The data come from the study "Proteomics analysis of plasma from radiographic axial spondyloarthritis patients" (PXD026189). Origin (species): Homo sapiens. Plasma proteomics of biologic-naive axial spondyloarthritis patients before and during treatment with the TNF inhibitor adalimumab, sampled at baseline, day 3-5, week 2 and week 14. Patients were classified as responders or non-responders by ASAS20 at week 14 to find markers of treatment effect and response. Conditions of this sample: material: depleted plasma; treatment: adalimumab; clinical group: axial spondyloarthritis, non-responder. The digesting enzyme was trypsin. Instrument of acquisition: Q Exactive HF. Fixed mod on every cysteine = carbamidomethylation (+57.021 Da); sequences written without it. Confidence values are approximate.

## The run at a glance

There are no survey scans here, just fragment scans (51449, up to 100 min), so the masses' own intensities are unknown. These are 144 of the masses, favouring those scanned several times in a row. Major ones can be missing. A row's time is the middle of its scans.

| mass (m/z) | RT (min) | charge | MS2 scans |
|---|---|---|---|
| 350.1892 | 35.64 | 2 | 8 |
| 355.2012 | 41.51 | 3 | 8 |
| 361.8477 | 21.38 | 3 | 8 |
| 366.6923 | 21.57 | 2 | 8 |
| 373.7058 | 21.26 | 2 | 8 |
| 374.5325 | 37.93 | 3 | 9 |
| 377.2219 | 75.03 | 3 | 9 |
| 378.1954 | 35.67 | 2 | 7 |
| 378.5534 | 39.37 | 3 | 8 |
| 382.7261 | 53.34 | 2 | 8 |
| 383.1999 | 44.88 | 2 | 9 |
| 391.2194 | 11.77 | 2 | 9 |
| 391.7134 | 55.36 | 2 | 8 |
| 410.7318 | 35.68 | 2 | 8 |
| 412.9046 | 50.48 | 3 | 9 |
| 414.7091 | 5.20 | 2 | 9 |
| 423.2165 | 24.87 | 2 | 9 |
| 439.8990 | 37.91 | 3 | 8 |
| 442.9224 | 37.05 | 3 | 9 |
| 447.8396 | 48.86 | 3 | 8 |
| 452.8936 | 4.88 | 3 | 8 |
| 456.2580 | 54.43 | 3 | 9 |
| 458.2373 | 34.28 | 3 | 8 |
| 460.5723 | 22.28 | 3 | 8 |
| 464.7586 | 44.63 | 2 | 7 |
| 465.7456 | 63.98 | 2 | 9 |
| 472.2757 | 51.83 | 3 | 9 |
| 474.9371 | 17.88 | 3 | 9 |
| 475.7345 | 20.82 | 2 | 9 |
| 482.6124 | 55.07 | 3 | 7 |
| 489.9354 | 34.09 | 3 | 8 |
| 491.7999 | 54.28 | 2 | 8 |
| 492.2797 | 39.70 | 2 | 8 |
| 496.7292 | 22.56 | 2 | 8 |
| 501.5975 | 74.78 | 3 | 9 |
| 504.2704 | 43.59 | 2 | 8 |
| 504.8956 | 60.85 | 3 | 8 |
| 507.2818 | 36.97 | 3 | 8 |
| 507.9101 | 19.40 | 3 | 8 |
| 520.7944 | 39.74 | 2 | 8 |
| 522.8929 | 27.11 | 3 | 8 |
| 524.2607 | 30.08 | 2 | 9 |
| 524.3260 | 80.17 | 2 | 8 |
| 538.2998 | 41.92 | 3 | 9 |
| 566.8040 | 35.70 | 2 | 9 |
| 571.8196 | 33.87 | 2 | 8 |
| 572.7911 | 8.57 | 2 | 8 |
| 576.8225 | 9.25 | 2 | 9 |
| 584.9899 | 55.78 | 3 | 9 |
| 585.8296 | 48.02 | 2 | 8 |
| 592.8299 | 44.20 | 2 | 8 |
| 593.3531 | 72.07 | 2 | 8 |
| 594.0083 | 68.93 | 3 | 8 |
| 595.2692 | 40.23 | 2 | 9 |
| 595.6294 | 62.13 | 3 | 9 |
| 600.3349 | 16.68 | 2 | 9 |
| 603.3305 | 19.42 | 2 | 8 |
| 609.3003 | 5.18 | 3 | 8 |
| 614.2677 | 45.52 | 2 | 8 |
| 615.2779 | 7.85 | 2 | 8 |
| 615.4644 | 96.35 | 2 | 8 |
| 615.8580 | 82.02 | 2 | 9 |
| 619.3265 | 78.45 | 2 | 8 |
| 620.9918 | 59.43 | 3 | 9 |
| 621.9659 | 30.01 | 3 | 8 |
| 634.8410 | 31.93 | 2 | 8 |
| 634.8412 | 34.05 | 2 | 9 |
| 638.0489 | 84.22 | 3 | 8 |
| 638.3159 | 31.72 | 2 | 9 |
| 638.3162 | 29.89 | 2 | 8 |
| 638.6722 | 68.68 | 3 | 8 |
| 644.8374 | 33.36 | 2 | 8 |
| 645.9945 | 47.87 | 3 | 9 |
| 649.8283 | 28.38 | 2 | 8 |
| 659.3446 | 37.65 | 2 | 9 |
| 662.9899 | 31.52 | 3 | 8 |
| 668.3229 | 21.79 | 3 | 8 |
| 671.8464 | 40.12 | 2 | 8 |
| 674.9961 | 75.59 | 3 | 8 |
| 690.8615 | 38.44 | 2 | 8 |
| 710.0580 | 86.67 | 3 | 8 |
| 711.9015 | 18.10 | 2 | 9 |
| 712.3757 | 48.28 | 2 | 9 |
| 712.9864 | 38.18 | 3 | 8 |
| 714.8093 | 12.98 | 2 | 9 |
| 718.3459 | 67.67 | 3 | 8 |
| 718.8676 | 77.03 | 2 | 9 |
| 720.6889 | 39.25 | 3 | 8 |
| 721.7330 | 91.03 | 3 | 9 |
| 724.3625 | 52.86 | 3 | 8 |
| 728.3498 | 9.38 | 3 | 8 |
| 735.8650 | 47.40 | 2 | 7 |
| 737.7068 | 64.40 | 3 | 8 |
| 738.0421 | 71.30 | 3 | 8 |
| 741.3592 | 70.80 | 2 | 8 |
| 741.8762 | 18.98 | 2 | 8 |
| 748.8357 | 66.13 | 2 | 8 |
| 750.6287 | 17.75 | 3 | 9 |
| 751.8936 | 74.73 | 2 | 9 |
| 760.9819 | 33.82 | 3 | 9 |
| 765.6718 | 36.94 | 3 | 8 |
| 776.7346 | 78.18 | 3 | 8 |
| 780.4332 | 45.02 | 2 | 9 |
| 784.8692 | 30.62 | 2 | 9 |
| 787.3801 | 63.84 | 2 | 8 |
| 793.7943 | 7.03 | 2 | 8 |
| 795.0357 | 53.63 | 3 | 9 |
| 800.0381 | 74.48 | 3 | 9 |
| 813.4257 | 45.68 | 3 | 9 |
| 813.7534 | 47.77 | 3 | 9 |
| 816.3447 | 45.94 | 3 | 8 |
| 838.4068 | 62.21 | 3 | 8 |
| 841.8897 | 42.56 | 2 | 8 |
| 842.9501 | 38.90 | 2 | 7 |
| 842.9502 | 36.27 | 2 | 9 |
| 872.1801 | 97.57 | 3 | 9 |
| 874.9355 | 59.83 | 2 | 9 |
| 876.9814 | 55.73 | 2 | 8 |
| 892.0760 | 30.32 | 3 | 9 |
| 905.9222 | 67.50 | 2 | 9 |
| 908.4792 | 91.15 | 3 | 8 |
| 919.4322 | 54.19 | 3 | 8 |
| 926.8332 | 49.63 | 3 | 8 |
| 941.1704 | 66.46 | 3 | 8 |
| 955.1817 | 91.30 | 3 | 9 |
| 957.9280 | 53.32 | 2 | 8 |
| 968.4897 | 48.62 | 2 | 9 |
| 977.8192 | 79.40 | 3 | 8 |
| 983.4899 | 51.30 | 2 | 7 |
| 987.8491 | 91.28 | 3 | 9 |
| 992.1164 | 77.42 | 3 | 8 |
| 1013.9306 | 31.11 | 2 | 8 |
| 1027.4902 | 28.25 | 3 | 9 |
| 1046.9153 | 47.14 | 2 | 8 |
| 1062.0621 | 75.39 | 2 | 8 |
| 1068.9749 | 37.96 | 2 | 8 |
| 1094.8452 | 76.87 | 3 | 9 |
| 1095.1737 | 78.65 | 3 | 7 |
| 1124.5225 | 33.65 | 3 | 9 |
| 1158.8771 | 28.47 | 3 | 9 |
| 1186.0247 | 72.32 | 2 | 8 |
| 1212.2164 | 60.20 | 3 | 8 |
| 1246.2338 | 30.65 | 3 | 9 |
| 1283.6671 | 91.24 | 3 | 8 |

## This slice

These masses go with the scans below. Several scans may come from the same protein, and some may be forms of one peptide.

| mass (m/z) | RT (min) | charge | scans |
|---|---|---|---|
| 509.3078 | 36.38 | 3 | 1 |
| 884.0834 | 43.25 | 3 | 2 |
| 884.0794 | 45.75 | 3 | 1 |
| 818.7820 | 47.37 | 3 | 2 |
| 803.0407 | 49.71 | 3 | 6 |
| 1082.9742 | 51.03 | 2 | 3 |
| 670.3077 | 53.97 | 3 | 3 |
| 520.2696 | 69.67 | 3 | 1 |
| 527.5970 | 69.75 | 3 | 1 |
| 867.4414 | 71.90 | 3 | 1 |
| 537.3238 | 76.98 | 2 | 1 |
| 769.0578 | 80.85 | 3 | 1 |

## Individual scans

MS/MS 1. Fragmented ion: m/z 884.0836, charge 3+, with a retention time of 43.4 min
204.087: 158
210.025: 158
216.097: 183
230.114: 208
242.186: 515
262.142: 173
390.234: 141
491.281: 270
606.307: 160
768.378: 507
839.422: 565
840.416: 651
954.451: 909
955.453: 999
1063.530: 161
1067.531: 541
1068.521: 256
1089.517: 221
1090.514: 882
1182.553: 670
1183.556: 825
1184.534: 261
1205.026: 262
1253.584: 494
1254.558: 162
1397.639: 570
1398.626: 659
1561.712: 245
Rank 1: LKTQ[Deamidated]FNNNEYSQDLDAYNTKDK
Assignment confidence: unlikely, 25%
Also possible: LKTQFNN[Deamidated]NEYSQDLDAYNTKDK - unlikely, 20%; LKTQFN[Deamidated]NNEYSQDLDAYNTKDK - unlikely, 20%; LKTQFNNN[Deamidated]EYSQDLDAYNTKDK - unlikely, 20%
Same sequence; the site is what is uncertain.
Assigned peaks for the leading candidate:
262.14 y2
390.23 y3
491.28 y4
768.38 y6
839.42 y7
954.45 y8
1067.53 y9
1182.55 y10
1397.64 y12
1205.03 y20²⁺
242.19 b2
1090.51 b9
1253.58 b10
216.10 internal SQ
955.45 y8 isotope
1183.56 y10 isotope

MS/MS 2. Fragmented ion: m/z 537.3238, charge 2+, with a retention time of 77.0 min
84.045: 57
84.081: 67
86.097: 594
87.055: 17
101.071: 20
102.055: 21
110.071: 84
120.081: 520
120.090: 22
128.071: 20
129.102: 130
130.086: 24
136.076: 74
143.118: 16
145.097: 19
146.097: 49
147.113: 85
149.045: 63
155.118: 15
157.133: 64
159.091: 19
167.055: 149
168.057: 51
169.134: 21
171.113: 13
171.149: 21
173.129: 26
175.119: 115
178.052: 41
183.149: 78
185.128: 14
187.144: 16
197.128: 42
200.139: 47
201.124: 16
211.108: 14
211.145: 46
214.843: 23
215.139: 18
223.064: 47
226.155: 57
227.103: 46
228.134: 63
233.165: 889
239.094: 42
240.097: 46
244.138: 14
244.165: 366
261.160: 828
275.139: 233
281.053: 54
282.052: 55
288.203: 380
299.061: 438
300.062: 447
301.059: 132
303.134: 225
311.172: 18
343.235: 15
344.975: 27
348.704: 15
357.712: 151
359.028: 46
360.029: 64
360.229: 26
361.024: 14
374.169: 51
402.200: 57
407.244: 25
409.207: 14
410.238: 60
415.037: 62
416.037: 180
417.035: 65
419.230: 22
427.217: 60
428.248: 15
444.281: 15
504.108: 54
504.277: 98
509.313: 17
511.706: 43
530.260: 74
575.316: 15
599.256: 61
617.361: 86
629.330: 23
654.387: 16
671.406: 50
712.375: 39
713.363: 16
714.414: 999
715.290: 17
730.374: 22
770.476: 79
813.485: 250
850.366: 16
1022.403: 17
Rank 1: FIVPLTDLR
Assignment confidence: confident, 99%
Also possible: -
Assigned peaks:
175.12 y1
288.20 y2
504.28 y4
617.36 y5
714.41 y6
357.71 y6²⁺
813.49 y7
407.24 y7²⁺
261.16 b2
360.23 b3
671.41 b6
348.70 y6-H2O²⁺
233.17 a2
169.13 internal VP-CO
183.15 internal PL-CO
187.14 internal LT-CO
197.13 internal VP
211.15 internal PL
215.14 internal LT
427.22 internal PLTD
86.10 Imm-L/I
120.08 Imm-F

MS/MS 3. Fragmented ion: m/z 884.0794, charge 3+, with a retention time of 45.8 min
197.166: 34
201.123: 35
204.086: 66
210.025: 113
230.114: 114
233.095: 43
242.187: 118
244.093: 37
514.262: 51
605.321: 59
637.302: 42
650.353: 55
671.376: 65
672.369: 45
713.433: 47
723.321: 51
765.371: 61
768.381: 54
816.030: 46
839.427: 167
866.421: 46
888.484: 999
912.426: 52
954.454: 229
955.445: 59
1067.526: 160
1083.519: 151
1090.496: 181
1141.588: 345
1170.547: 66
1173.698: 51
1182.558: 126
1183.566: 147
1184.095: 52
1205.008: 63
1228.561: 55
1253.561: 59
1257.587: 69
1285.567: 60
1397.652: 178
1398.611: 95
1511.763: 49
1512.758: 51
Rank 1: LKTQ[Deamidated]FNNNEYSQDLDAYNTKDK
Assignment confidence: unlikely, 30%
Also possible: LKTQFN[Deamidated]NNEYSQDLDAYNTKDK - unlikely, 20%; LKTQFNN[Deamidated]NEYSQDLDAYNTKDK - unlikely, 20%; LKTQFNNN[Deamidated]EYSQDLDAYNTKDK - unlikely, 20%
Same sequence; the site is what is uncertain.
Assigned peaks for the leading candidate:
605.32 y5
768.38 y6
839.43 y7
954.45 y8
1067.53 y9
1182.56 y10
1397.65 y12
1205.01 y20²⁺
242.19 b2
1090.50 b9
1253.56 b10
1183.57 y10 isotope

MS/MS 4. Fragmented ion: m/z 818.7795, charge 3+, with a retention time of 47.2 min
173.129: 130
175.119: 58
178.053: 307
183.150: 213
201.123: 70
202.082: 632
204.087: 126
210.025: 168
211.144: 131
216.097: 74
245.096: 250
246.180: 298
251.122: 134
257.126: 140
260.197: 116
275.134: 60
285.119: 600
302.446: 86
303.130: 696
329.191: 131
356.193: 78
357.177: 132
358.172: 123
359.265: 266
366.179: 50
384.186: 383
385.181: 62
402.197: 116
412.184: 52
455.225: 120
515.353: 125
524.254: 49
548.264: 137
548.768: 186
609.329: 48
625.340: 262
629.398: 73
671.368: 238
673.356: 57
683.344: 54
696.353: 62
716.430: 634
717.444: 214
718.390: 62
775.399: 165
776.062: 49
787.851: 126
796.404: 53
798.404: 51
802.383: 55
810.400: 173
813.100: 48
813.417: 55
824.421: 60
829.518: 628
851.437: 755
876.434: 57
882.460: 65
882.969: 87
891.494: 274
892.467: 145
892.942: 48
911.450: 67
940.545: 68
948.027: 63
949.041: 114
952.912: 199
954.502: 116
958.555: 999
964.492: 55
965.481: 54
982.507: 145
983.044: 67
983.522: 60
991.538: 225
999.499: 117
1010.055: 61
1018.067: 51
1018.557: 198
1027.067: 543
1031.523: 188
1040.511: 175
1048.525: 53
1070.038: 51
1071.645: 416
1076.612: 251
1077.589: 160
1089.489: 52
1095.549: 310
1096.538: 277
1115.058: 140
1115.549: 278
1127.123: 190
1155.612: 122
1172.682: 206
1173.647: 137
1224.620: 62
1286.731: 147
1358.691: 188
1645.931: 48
Rank 1: SNTVASLHTEKNTLELSNGVIVK
Assignment confidence: confident, 99%
Also possible: -
Assigned peaks:
246.18 y2
359.27 y3
515.35 y5
629.40 y6
716.43 y7
829.52 y8
958.56 y9
1071.65 y10
1172.68 y11
1286.73 y12
891.49 y16²⁺
948.03 y17²⁺
991.54 y18²⁺
1027.07 y19²⁺
1076.61 y20²⁺
1127.12 y21²⁺
202.08 b2
303.13 b3
402.20 b4
673.36 b7
810.40 b8
911.45 b9
1040.51 b10
813.42 b15²⁺
1048.53 b20²⁺
940.55 y9-H2O
882.97 y16-NH3²⁺
983.04 y18-NH3²⁺
1018.07 y19-H2O²⁺
1018.56 y19-NH3²⁺
285.12 b3-H2O
384.19 b4-H2O
455.23 b5-H2O
683.34 b13-H2O²⁺
275.13 a3
813.10 p-NH3³⁺
173.13 internal TV-CO
201.12 internal TV
216.10 internal NT
358.17 internal SNGV
Likely interfering peptide: GQPLSPEKYVTSAPM[Oxidation]PEPQAPGR, 3+, precursor 818.41. Ions: y1 175.12, y3 329.19, y6 625.34, y8 851.44, b13 1358.69

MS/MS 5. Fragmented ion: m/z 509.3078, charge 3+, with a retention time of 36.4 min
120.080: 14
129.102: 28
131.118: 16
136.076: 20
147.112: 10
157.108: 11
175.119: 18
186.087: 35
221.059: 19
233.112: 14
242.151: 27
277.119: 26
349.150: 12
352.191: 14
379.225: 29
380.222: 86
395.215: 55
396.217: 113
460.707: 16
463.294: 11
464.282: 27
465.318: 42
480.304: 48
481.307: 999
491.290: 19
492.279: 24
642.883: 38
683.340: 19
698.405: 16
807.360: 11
Rank 1: none found

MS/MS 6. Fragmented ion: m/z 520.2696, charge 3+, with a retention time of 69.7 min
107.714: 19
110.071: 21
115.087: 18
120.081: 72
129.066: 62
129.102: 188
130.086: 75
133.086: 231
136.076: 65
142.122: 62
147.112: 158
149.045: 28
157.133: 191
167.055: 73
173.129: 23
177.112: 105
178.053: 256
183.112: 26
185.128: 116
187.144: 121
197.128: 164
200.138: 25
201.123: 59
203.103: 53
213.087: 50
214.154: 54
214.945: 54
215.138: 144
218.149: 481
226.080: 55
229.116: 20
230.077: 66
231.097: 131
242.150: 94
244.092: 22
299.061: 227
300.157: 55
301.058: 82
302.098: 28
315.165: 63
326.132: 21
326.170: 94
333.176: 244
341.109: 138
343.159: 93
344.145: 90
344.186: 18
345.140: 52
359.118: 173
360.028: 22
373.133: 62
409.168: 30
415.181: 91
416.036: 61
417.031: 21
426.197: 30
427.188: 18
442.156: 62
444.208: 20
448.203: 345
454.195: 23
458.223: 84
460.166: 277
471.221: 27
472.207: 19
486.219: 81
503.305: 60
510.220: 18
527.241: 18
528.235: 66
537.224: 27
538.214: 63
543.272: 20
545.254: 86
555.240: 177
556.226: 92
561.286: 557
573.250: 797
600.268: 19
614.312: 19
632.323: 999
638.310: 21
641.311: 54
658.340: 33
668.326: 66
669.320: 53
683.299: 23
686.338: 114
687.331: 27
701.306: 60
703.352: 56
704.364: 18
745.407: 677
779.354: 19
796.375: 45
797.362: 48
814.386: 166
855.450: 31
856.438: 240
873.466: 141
Rank 1: ITENDIQIALDDAK
Assignment confidence: confident, 99%
Also possible: -
Assigned peaks:
147.11 y1
218.15 y2
333.18 y3
448.20 y4
561.29 y5
632.32 y6
745.41 y7
873.47 y8
215.14 b2
458.22 b4
573.25 b5
686.34 b6
814.39 b7
129.10 y1-H2O
130.09 y1-NH3
200.14 y2-H2O
201.12 y2-NH3
315.17 y3-H2O
543.27 y5-H2O
614.31 y6-H2O
855.45 y8-H2O
856.44 y8-NH3
197.13 b2-H2O
326.17 b3-H2O
555.24 b5-H2O
556.23 b5-NH3
668.33 b6-H2O
796.38 b7-H2O
797.36 b7-NH3
187.14 a2
545.25 a5
658.34 a6
157.13 internal IA-CO
185.13 internal IA
203.10 internal TE-CO
213.09 internal TE-H2O
214.15 internal IQ-CO
226.08 internal EN-H2O
229.12 internal DI
230.08 internal ND
231.10 internal TE
242.15 internal IQ
244.09 internal EN
300.16 internal ALD
302.10 internal DDA
341.11 internal END-H2O
343.16 internal NDI
344.15 internal LDD
345.14 internal TEN
359.12 internal END
415.18 internal ALDD
460.17 internal TEND
471.22 internal NDIQ

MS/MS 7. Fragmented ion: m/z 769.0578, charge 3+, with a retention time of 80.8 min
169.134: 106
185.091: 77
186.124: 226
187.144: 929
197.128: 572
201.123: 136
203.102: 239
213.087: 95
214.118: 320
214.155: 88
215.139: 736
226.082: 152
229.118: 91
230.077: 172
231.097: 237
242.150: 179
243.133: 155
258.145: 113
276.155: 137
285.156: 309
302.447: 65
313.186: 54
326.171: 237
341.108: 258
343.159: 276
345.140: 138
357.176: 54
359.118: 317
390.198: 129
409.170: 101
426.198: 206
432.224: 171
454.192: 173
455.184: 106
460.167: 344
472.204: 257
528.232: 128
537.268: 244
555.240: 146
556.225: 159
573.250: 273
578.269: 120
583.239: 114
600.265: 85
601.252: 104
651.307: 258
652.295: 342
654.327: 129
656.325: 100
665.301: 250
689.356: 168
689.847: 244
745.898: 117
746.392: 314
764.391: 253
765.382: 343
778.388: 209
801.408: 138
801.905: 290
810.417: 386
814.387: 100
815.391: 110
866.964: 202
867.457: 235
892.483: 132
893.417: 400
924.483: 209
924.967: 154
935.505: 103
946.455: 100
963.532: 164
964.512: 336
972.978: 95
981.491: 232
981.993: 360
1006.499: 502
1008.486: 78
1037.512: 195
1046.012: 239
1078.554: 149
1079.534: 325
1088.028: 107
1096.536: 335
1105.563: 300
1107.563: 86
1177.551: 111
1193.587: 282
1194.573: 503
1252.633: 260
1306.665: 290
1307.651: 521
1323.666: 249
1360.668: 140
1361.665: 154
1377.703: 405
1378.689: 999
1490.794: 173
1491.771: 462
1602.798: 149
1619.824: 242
Relative to scan 6, the neutral mass is about 746.36 Da heavier. The peaks in common include scan 6's b2, b5 and b7. Shifted by that mass: scan 6's y2 to 964.51 (y8 here), y3 to 1079.53 (y9 here), y4 to 1194.57 (y10 here), y5 to 1307.65 (y11 here), y6 to 1378.69 (y12 here).
Rank 1: ITENDIQIALDDAKIN[Deamidated]FNEK
Assignment confidence: possible, 60%
Also possible: -
Assigned peaks:
276.16 y2
390.20 y3
537.27 y4
652.30 y5
765.38 y6
964.51 y8
1079.53 y9
1194.57 y10
1307.65 y11
654.33 y11²⁺
1378.69 y12
689.85 y12²⁺
1491.77 y13
746.39 y13²⁺
1619.82 y14
810.42 y14²⁺
866.96 y15²⁺
924.48 y16²⁺
981.49 y17²⁺
1046.01 y18²⁺
1096.54 y19²⁺
215.14 b2
573.25 b5
814.39 b7
258.15 y2-H2O
1177.55 y10-NH3
1360.67 y12-H2O
1361.67 y12-NH3
1602.80 y14-NH3
801.41 y14-H2O²⁺
801.91 y14-NH3²⁺
972.98 y17-NH3²⁺
1037.51 y18-NH3²⁺
1088.03 y19-NH3²⁺
197.13 b2-H2O
326.17 b3-H2O
555.24 b5-H2O
556.23 b5-NH3
1006.50 b18-H2O²⁺
187.14 a2
201.12 internal DI-CO
203.10 internal TE-CO
213.09 internal TE-H2O
214.16 internal IQ-CO
229.12 internal DI
230.08 internal ND
231.10 internal TE
242.15 internal IQ
313.19 internal QIA
341.11 internal END-H2O
343.16 internal NDI
345.14 internal TEN
357.18 internal DIQ
359.12 internal END
460.17 internal TEND
472.20 internal ENDI
981.99 y17²⁺ isotope

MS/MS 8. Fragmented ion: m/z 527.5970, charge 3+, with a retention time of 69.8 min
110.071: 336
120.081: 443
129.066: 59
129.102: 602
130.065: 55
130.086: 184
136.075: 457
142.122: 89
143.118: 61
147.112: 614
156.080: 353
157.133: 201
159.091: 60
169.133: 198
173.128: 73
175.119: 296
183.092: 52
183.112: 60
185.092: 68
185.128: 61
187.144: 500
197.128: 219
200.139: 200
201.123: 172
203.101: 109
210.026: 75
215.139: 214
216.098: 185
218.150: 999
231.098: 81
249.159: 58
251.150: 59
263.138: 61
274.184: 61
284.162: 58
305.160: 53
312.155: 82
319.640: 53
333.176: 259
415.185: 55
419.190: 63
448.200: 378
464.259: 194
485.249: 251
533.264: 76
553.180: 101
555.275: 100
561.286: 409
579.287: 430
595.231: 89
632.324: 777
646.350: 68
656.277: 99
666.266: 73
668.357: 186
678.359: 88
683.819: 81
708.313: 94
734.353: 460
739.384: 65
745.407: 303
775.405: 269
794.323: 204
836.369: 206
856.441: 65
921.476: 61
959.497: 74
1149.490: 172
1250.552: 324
Compared with scan 6, this peptide measures about 21.98 Da heavier. The peaks in common include scan 6's b2, y1, y2, y3, y4, y5, y6 and y7. Shifted by that mass: that scan's b5 to 595.23, b6 to 708.31, b7 to 836.37.
Rank 1: ITENDIQIALDDAK and a sodium ion in place of a proton (+21.982 Da), position not fixed by the fragments
Assignment confidence: probable, 90%
Also possible: -
Assigned peaks:
147.11 y1
218.15 y2
333.18 y3
448.20 y4
561.29 y5
632.32 y6
745.41 y7
683.82 y12²⁺
734.35 y13²⁺
215.14 b2
595.23 b5
708.31 b6
836.37 b7
129.10 y1-H2O
130.09 y1-NH3
200.14 y2-H2O
201.12 y2-NH3
856.44 y8-NH3
197.13 b2-H2O
187.14 a2
157.13 internal IA-CO
185.13 internal IA

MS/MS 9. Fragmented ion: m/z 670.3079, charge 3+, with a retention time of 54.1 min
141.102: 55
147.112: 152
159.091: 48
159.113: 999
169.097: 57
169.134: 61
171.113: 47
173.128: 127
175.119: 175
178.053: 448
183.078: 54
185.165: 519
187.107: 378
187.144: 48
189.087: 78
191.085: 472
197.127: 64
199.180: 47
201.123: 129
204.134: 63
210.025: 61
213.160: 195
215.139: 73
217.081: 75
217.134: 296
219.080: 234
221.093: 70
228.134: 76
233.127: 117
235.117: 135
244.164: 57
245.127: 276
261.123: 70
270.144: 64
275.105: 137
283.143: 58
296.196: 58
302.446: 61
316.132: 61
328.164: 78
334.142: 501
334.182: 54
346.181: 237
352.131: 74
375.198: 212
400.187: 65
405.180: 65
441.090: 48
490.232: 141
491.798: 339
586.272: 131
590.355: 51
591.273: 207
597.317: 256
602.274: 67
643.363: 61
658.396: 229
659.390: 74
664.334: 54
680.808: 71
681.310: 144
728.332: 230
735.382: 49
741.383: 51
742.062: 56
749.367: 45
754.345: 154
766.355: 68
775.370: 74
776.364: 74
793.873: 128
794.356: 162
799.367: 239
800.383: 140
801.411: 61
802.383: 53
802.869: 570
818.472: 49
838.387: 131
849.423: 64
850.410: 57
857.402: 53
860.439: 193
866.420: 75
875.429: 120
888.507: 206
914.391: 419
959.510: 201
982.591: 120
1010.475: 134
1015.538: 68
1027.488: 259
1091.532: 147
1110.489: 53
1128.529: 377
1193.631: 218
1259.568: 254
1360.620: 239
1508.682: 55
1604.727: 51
Rank 1: SVM[Oxidation]APFTMTIDAHTN[Deamidated]GNGK
Assignment confidence: confident, 98%
Also possible: -
Assigned peaks:
147.11 y1
204.13 y2
375.20 y4
490.23 y5
591.27 y6
728.33 y7
799.37 y8
400.19 y8²⁺
914.39 y9
1027.49 y10
1128.53 y11
1259.57 y12
1360.62 y13
680.81 y13²⁺
754.35 y14²⁺
1604.73 y15
802.87 y15²⁺
838.39 y16²⁺
187.11 b2
334.14 b3
405.18 b4
793.87 y15-H2O²⁺
794.36 y15-NH3²⁺
169.10 b2-H2O
270.14 b3-CH4SO
316.13 b3-H2O
159.11 a2
187.14 internal TI-CO
189.09 internal TN[Deamidated]-CO
191.09 internal M[Oxidation]A-CO
197.13 internal TI-H2O
215.14 internal TI
217.08 internal TN[Deamidated]
217.13 internal PF-CO
219.08 internal M[Oxidation]A
245.13 internal PF
346.18 internal MTI

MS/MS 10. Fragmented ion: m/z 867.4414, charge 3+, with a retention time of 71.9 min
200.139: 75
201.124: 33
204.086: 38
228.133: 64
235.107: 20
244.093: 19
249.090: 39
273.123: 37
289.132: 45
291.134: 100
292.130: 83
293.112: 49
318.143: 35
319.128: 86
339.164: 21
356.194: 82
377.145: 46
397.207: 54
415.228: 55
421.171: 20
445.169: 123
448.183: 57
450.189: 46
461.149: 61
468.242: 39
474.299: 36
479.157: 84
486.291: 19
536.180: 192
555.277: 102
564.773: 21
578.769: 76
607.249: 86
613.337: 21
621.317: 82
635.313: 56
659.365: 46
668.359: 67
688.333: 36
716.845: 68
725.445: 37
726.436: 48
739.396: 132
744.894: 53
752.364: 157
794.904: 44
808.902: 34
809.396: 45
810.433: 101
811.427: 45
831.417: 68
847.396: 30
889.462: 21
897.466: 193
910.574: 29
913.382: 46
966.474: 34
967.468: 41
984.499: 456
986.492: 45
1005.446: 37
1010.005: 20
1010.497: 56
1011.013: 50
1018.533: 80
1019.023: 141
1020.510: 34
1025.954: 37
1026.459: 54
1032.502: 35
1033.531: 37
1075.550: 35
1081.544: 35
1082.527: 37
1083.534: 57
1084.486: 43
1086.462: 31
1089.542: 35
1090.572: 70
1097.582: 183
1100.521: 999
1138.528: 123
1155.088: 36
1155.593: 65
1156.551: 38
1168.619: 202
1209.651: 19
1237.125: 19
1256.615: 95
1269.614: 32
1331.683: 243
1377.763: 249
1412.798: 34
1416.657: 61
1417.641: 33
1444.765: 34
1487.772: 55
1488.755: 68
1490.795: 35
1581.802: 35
Rank 1: GAYQ[Deamidated]NNEIKHIYAISSAALSASYK
Assignment confidence: probable, 95%
Also possible: -
Assigned peaks:
397.21 y3
468.24 y4
555.28 y5
668.36 y6
739.40 y7
810.43 y8
897.47 y9
984.50 y10
1097.58 y11
1168.62 y12
1331.68 y13
1444.77 y14
1090.57 y20²⁺
1155.09 y21²⁺
292.13 b3
421.17 b4
578.77 b10²⁺
1269.61 b11
635.31 b11²⁺
716.85 b12²⁺
752.36 b13²⁺
808.90 b14²⁺
967.47 y10-NH3
1138.53 b10-H2O
1155.59 y21²⁺ isotope

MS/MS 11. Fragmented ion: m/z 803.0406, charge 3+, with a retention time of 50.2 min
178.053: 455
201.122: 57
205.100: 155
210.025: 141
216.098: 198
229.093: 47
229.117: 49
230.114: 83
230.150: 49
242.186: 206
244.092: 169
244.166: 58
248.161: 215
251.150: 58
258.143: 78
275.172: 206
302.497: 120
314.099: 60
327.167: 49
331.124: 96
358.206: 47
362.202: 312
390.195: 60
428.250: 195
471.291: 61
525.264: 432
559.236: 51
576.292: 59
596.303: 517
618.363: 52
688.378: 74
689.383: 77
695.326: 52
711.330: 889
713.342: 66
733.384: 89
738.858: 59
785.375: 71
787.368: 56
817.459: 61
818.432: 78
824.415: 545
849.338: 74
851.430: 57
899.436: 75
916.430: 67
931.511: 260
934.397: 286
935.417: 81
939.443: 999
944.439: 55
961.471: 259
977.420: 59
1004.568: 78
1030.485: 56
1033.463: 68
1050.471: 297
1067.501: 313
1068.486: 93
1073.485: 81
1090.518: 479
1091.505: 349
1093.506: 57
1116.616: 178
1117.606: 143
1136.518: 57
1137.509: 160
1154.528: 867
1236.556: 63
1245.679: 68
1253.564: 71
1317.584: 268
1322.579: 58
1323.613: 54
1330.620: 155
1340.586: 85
Rank 1: LKTQFN[Deamidated]NNEYSQDLDAYNTK
Assignment confidence: probable, 85%
Also possible: LKTQFNN[Deamidated]NEYSQDLDAYNTK - unlikely, 5%
Same sequence; the site is what is uncertain.
Assigned peaks for the leading candidate:
248.16 y2
362.20 y3
525.26 y4
596.30 y5
711.33 y6
824.42 y7
939.44 y8
1067.50 y9
1154.53 y10
1317.58 y11
242.19 b2
471.29 b4
618.36 b5
733.38 b6
961.47 b8
1090.52 b9
1253.56 b10
1340.59 b11
230.15 y2-H2O
1050.47 y9-NH3
1136.52 y10-H2O
1137.51 y10-NH3
944.44 b8-NH3
1073.49 b9-NH3
1236.56 b10-NH3
1322.58 b11-H2O
201.12 internal DL-CO
216.10 internal SQ
229.09 internal NN
229.12 internal DL
230.11 internal TQ
244.09 internal NE
331.12 internal SQD
358.21 internal KTQ

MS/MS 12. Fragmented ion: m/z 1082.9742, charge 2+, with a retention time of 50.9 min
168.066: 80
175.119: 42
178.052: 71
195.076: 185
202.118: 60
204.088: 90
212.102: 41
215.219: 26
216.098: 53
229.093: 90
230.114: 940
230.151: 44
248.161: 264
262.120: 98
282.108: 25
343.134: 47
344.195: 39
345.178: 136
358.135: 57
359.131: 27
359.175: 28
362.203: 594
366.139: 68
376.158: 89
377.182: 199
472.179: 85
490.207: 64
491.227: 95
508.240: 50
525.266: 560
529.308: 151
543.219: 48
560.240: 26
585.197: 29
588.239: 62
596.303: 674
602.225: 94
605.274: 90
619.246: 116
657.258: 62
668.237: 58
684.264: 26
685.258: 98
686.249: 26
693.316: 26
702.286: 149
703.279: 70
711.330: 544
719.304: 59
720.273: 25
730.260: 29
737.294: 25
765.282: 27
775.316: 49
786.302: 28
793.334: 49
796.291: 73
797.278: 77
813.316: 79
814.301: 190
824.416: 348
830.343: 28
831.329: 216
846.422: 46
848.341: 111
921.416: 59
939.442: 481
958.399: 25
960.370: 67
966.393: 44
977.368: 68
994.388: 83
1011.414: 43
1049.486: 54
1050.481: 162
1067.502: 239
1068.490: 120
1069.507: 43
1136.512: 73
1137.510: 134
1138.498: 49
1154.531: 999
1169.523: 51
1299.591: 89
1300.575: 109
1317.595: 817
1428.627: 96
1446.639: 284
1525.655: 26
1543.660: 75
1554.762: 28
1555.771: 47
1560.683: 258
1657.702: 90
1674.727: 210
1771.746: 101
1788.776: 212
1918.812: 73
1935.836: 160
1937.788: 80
Compared with scan 11, this peptide measures about 242.17 Da lighter. Shared peaks include that scan's y4, y5, y6, y7, y8, y9, y10 and y11. Moved by the same mass: that scan's b6 to 491.23 (b4 here), b8 to 719.30 (b6 here), b10 to 1011.41 (b8 here).
Rank 1: TQFNNNEYSQDLDAYNTK
Assignment confidence: confident, 99%
Also possible: -
Assigned peaks:
248.16 y2
362.20 y3
525.27 y4
596.30 y5
711.33 y6
824.42 y7
939.44 y8
1067.50 y9
1154.53 y10
1317.60 y11
1446.64 y12
1560.68 y13
1674.73 y14
1788.78 y15
1935.84 y16
230.11 b2
377.18 b3
491.23 b4
719.30 b6
1011.41 b8
230.15 y2-H2O
344.20 y3-H2O
345.18 y3-NH3
508.24 y4-NH3
693.32 y6-H2O
1049.49 y9-H2O
1050.48 y9-NH3
1136.51 y10-H2O
1137.51 y10-NH3
1299.59 y11-H2O
1300.58 y11-NH3
1428.63 y12-H2O
1543.66 y13-NH3
1657.70 y14-NH3
1771.75 y15-NH3
1918.81 y16-NH3
212.10 b2-H2O
359.18 b3-H2O
588.24 b5-NH3
702.29 b6-NH3
830.34 b7-H2O
831.33 b7-NH3
994.39 b8-NH3
202.12 a2
216.10 internal SQ
229.09 internal NN
262.12 internal FN
343.13 internal NNN
358.14 internal NNE
376.16 internal FNN
472.18 internal NNNE
490.21 internal FNNN

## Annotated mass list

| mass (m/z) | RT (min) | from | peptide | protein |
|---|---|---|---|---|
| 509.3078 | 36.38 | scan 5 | no label | - |
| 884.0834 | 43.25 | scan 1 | LKTQ[Deamidated]FNNNEYSQDLDAYNTKDK (only a guess) | APOB, if the peptide is right |
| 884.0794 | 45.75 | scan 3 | LKTQ[Deamidated]FNNNEYSQDLDAYNTKDK (site uncertain) | APOB |
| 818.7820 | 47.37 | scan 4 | SNTVASLHTEKNTLELSNGVIVK | APOB |
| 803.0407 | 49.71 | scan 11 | LKTQFN[Deamidated]NNEYSQDLDAYNTK (site uncertain) | APOB |
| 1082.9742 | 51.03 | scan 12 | TQFNNNEYSQDLDAYNTK | APOB |
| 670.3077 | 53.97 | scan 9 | SVM[Oxidation]APFTMTIDAHTN[Deamidated]GNGK | APOB |
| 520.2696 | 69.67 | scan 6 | ITENDIQIALDDAK | APOB |
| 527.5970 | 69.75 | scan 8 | ITENDIQIALDDAK with a sodium ion in place of a proton (+21.982 Da); the site is not settled | APOB |
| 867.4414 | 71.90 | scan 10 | GAYQ[Deamidated]NNEIKHIYAISSAALSASYK | APOB |
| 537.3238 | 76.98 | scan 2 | FIVPLTDLR | APOB |
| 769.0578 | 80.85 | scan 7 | ITENDIQIALDDAKIN[Deamidated]FNEK (uncertain) | APOB, if the peptide is right |

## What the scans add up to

- Scans 2, 3, 4, 6, 8, 9, 10, 11 and 12: 8 peptides of Apolipoprotein B-100 (APOB, P04114). These scans cover residues 1829-1852, 1898-1916, 1983-2004, 2151-2164, 2617-2625 and 2854-2876 of its 4563 residues. Scans 1 and 7 may belong here too.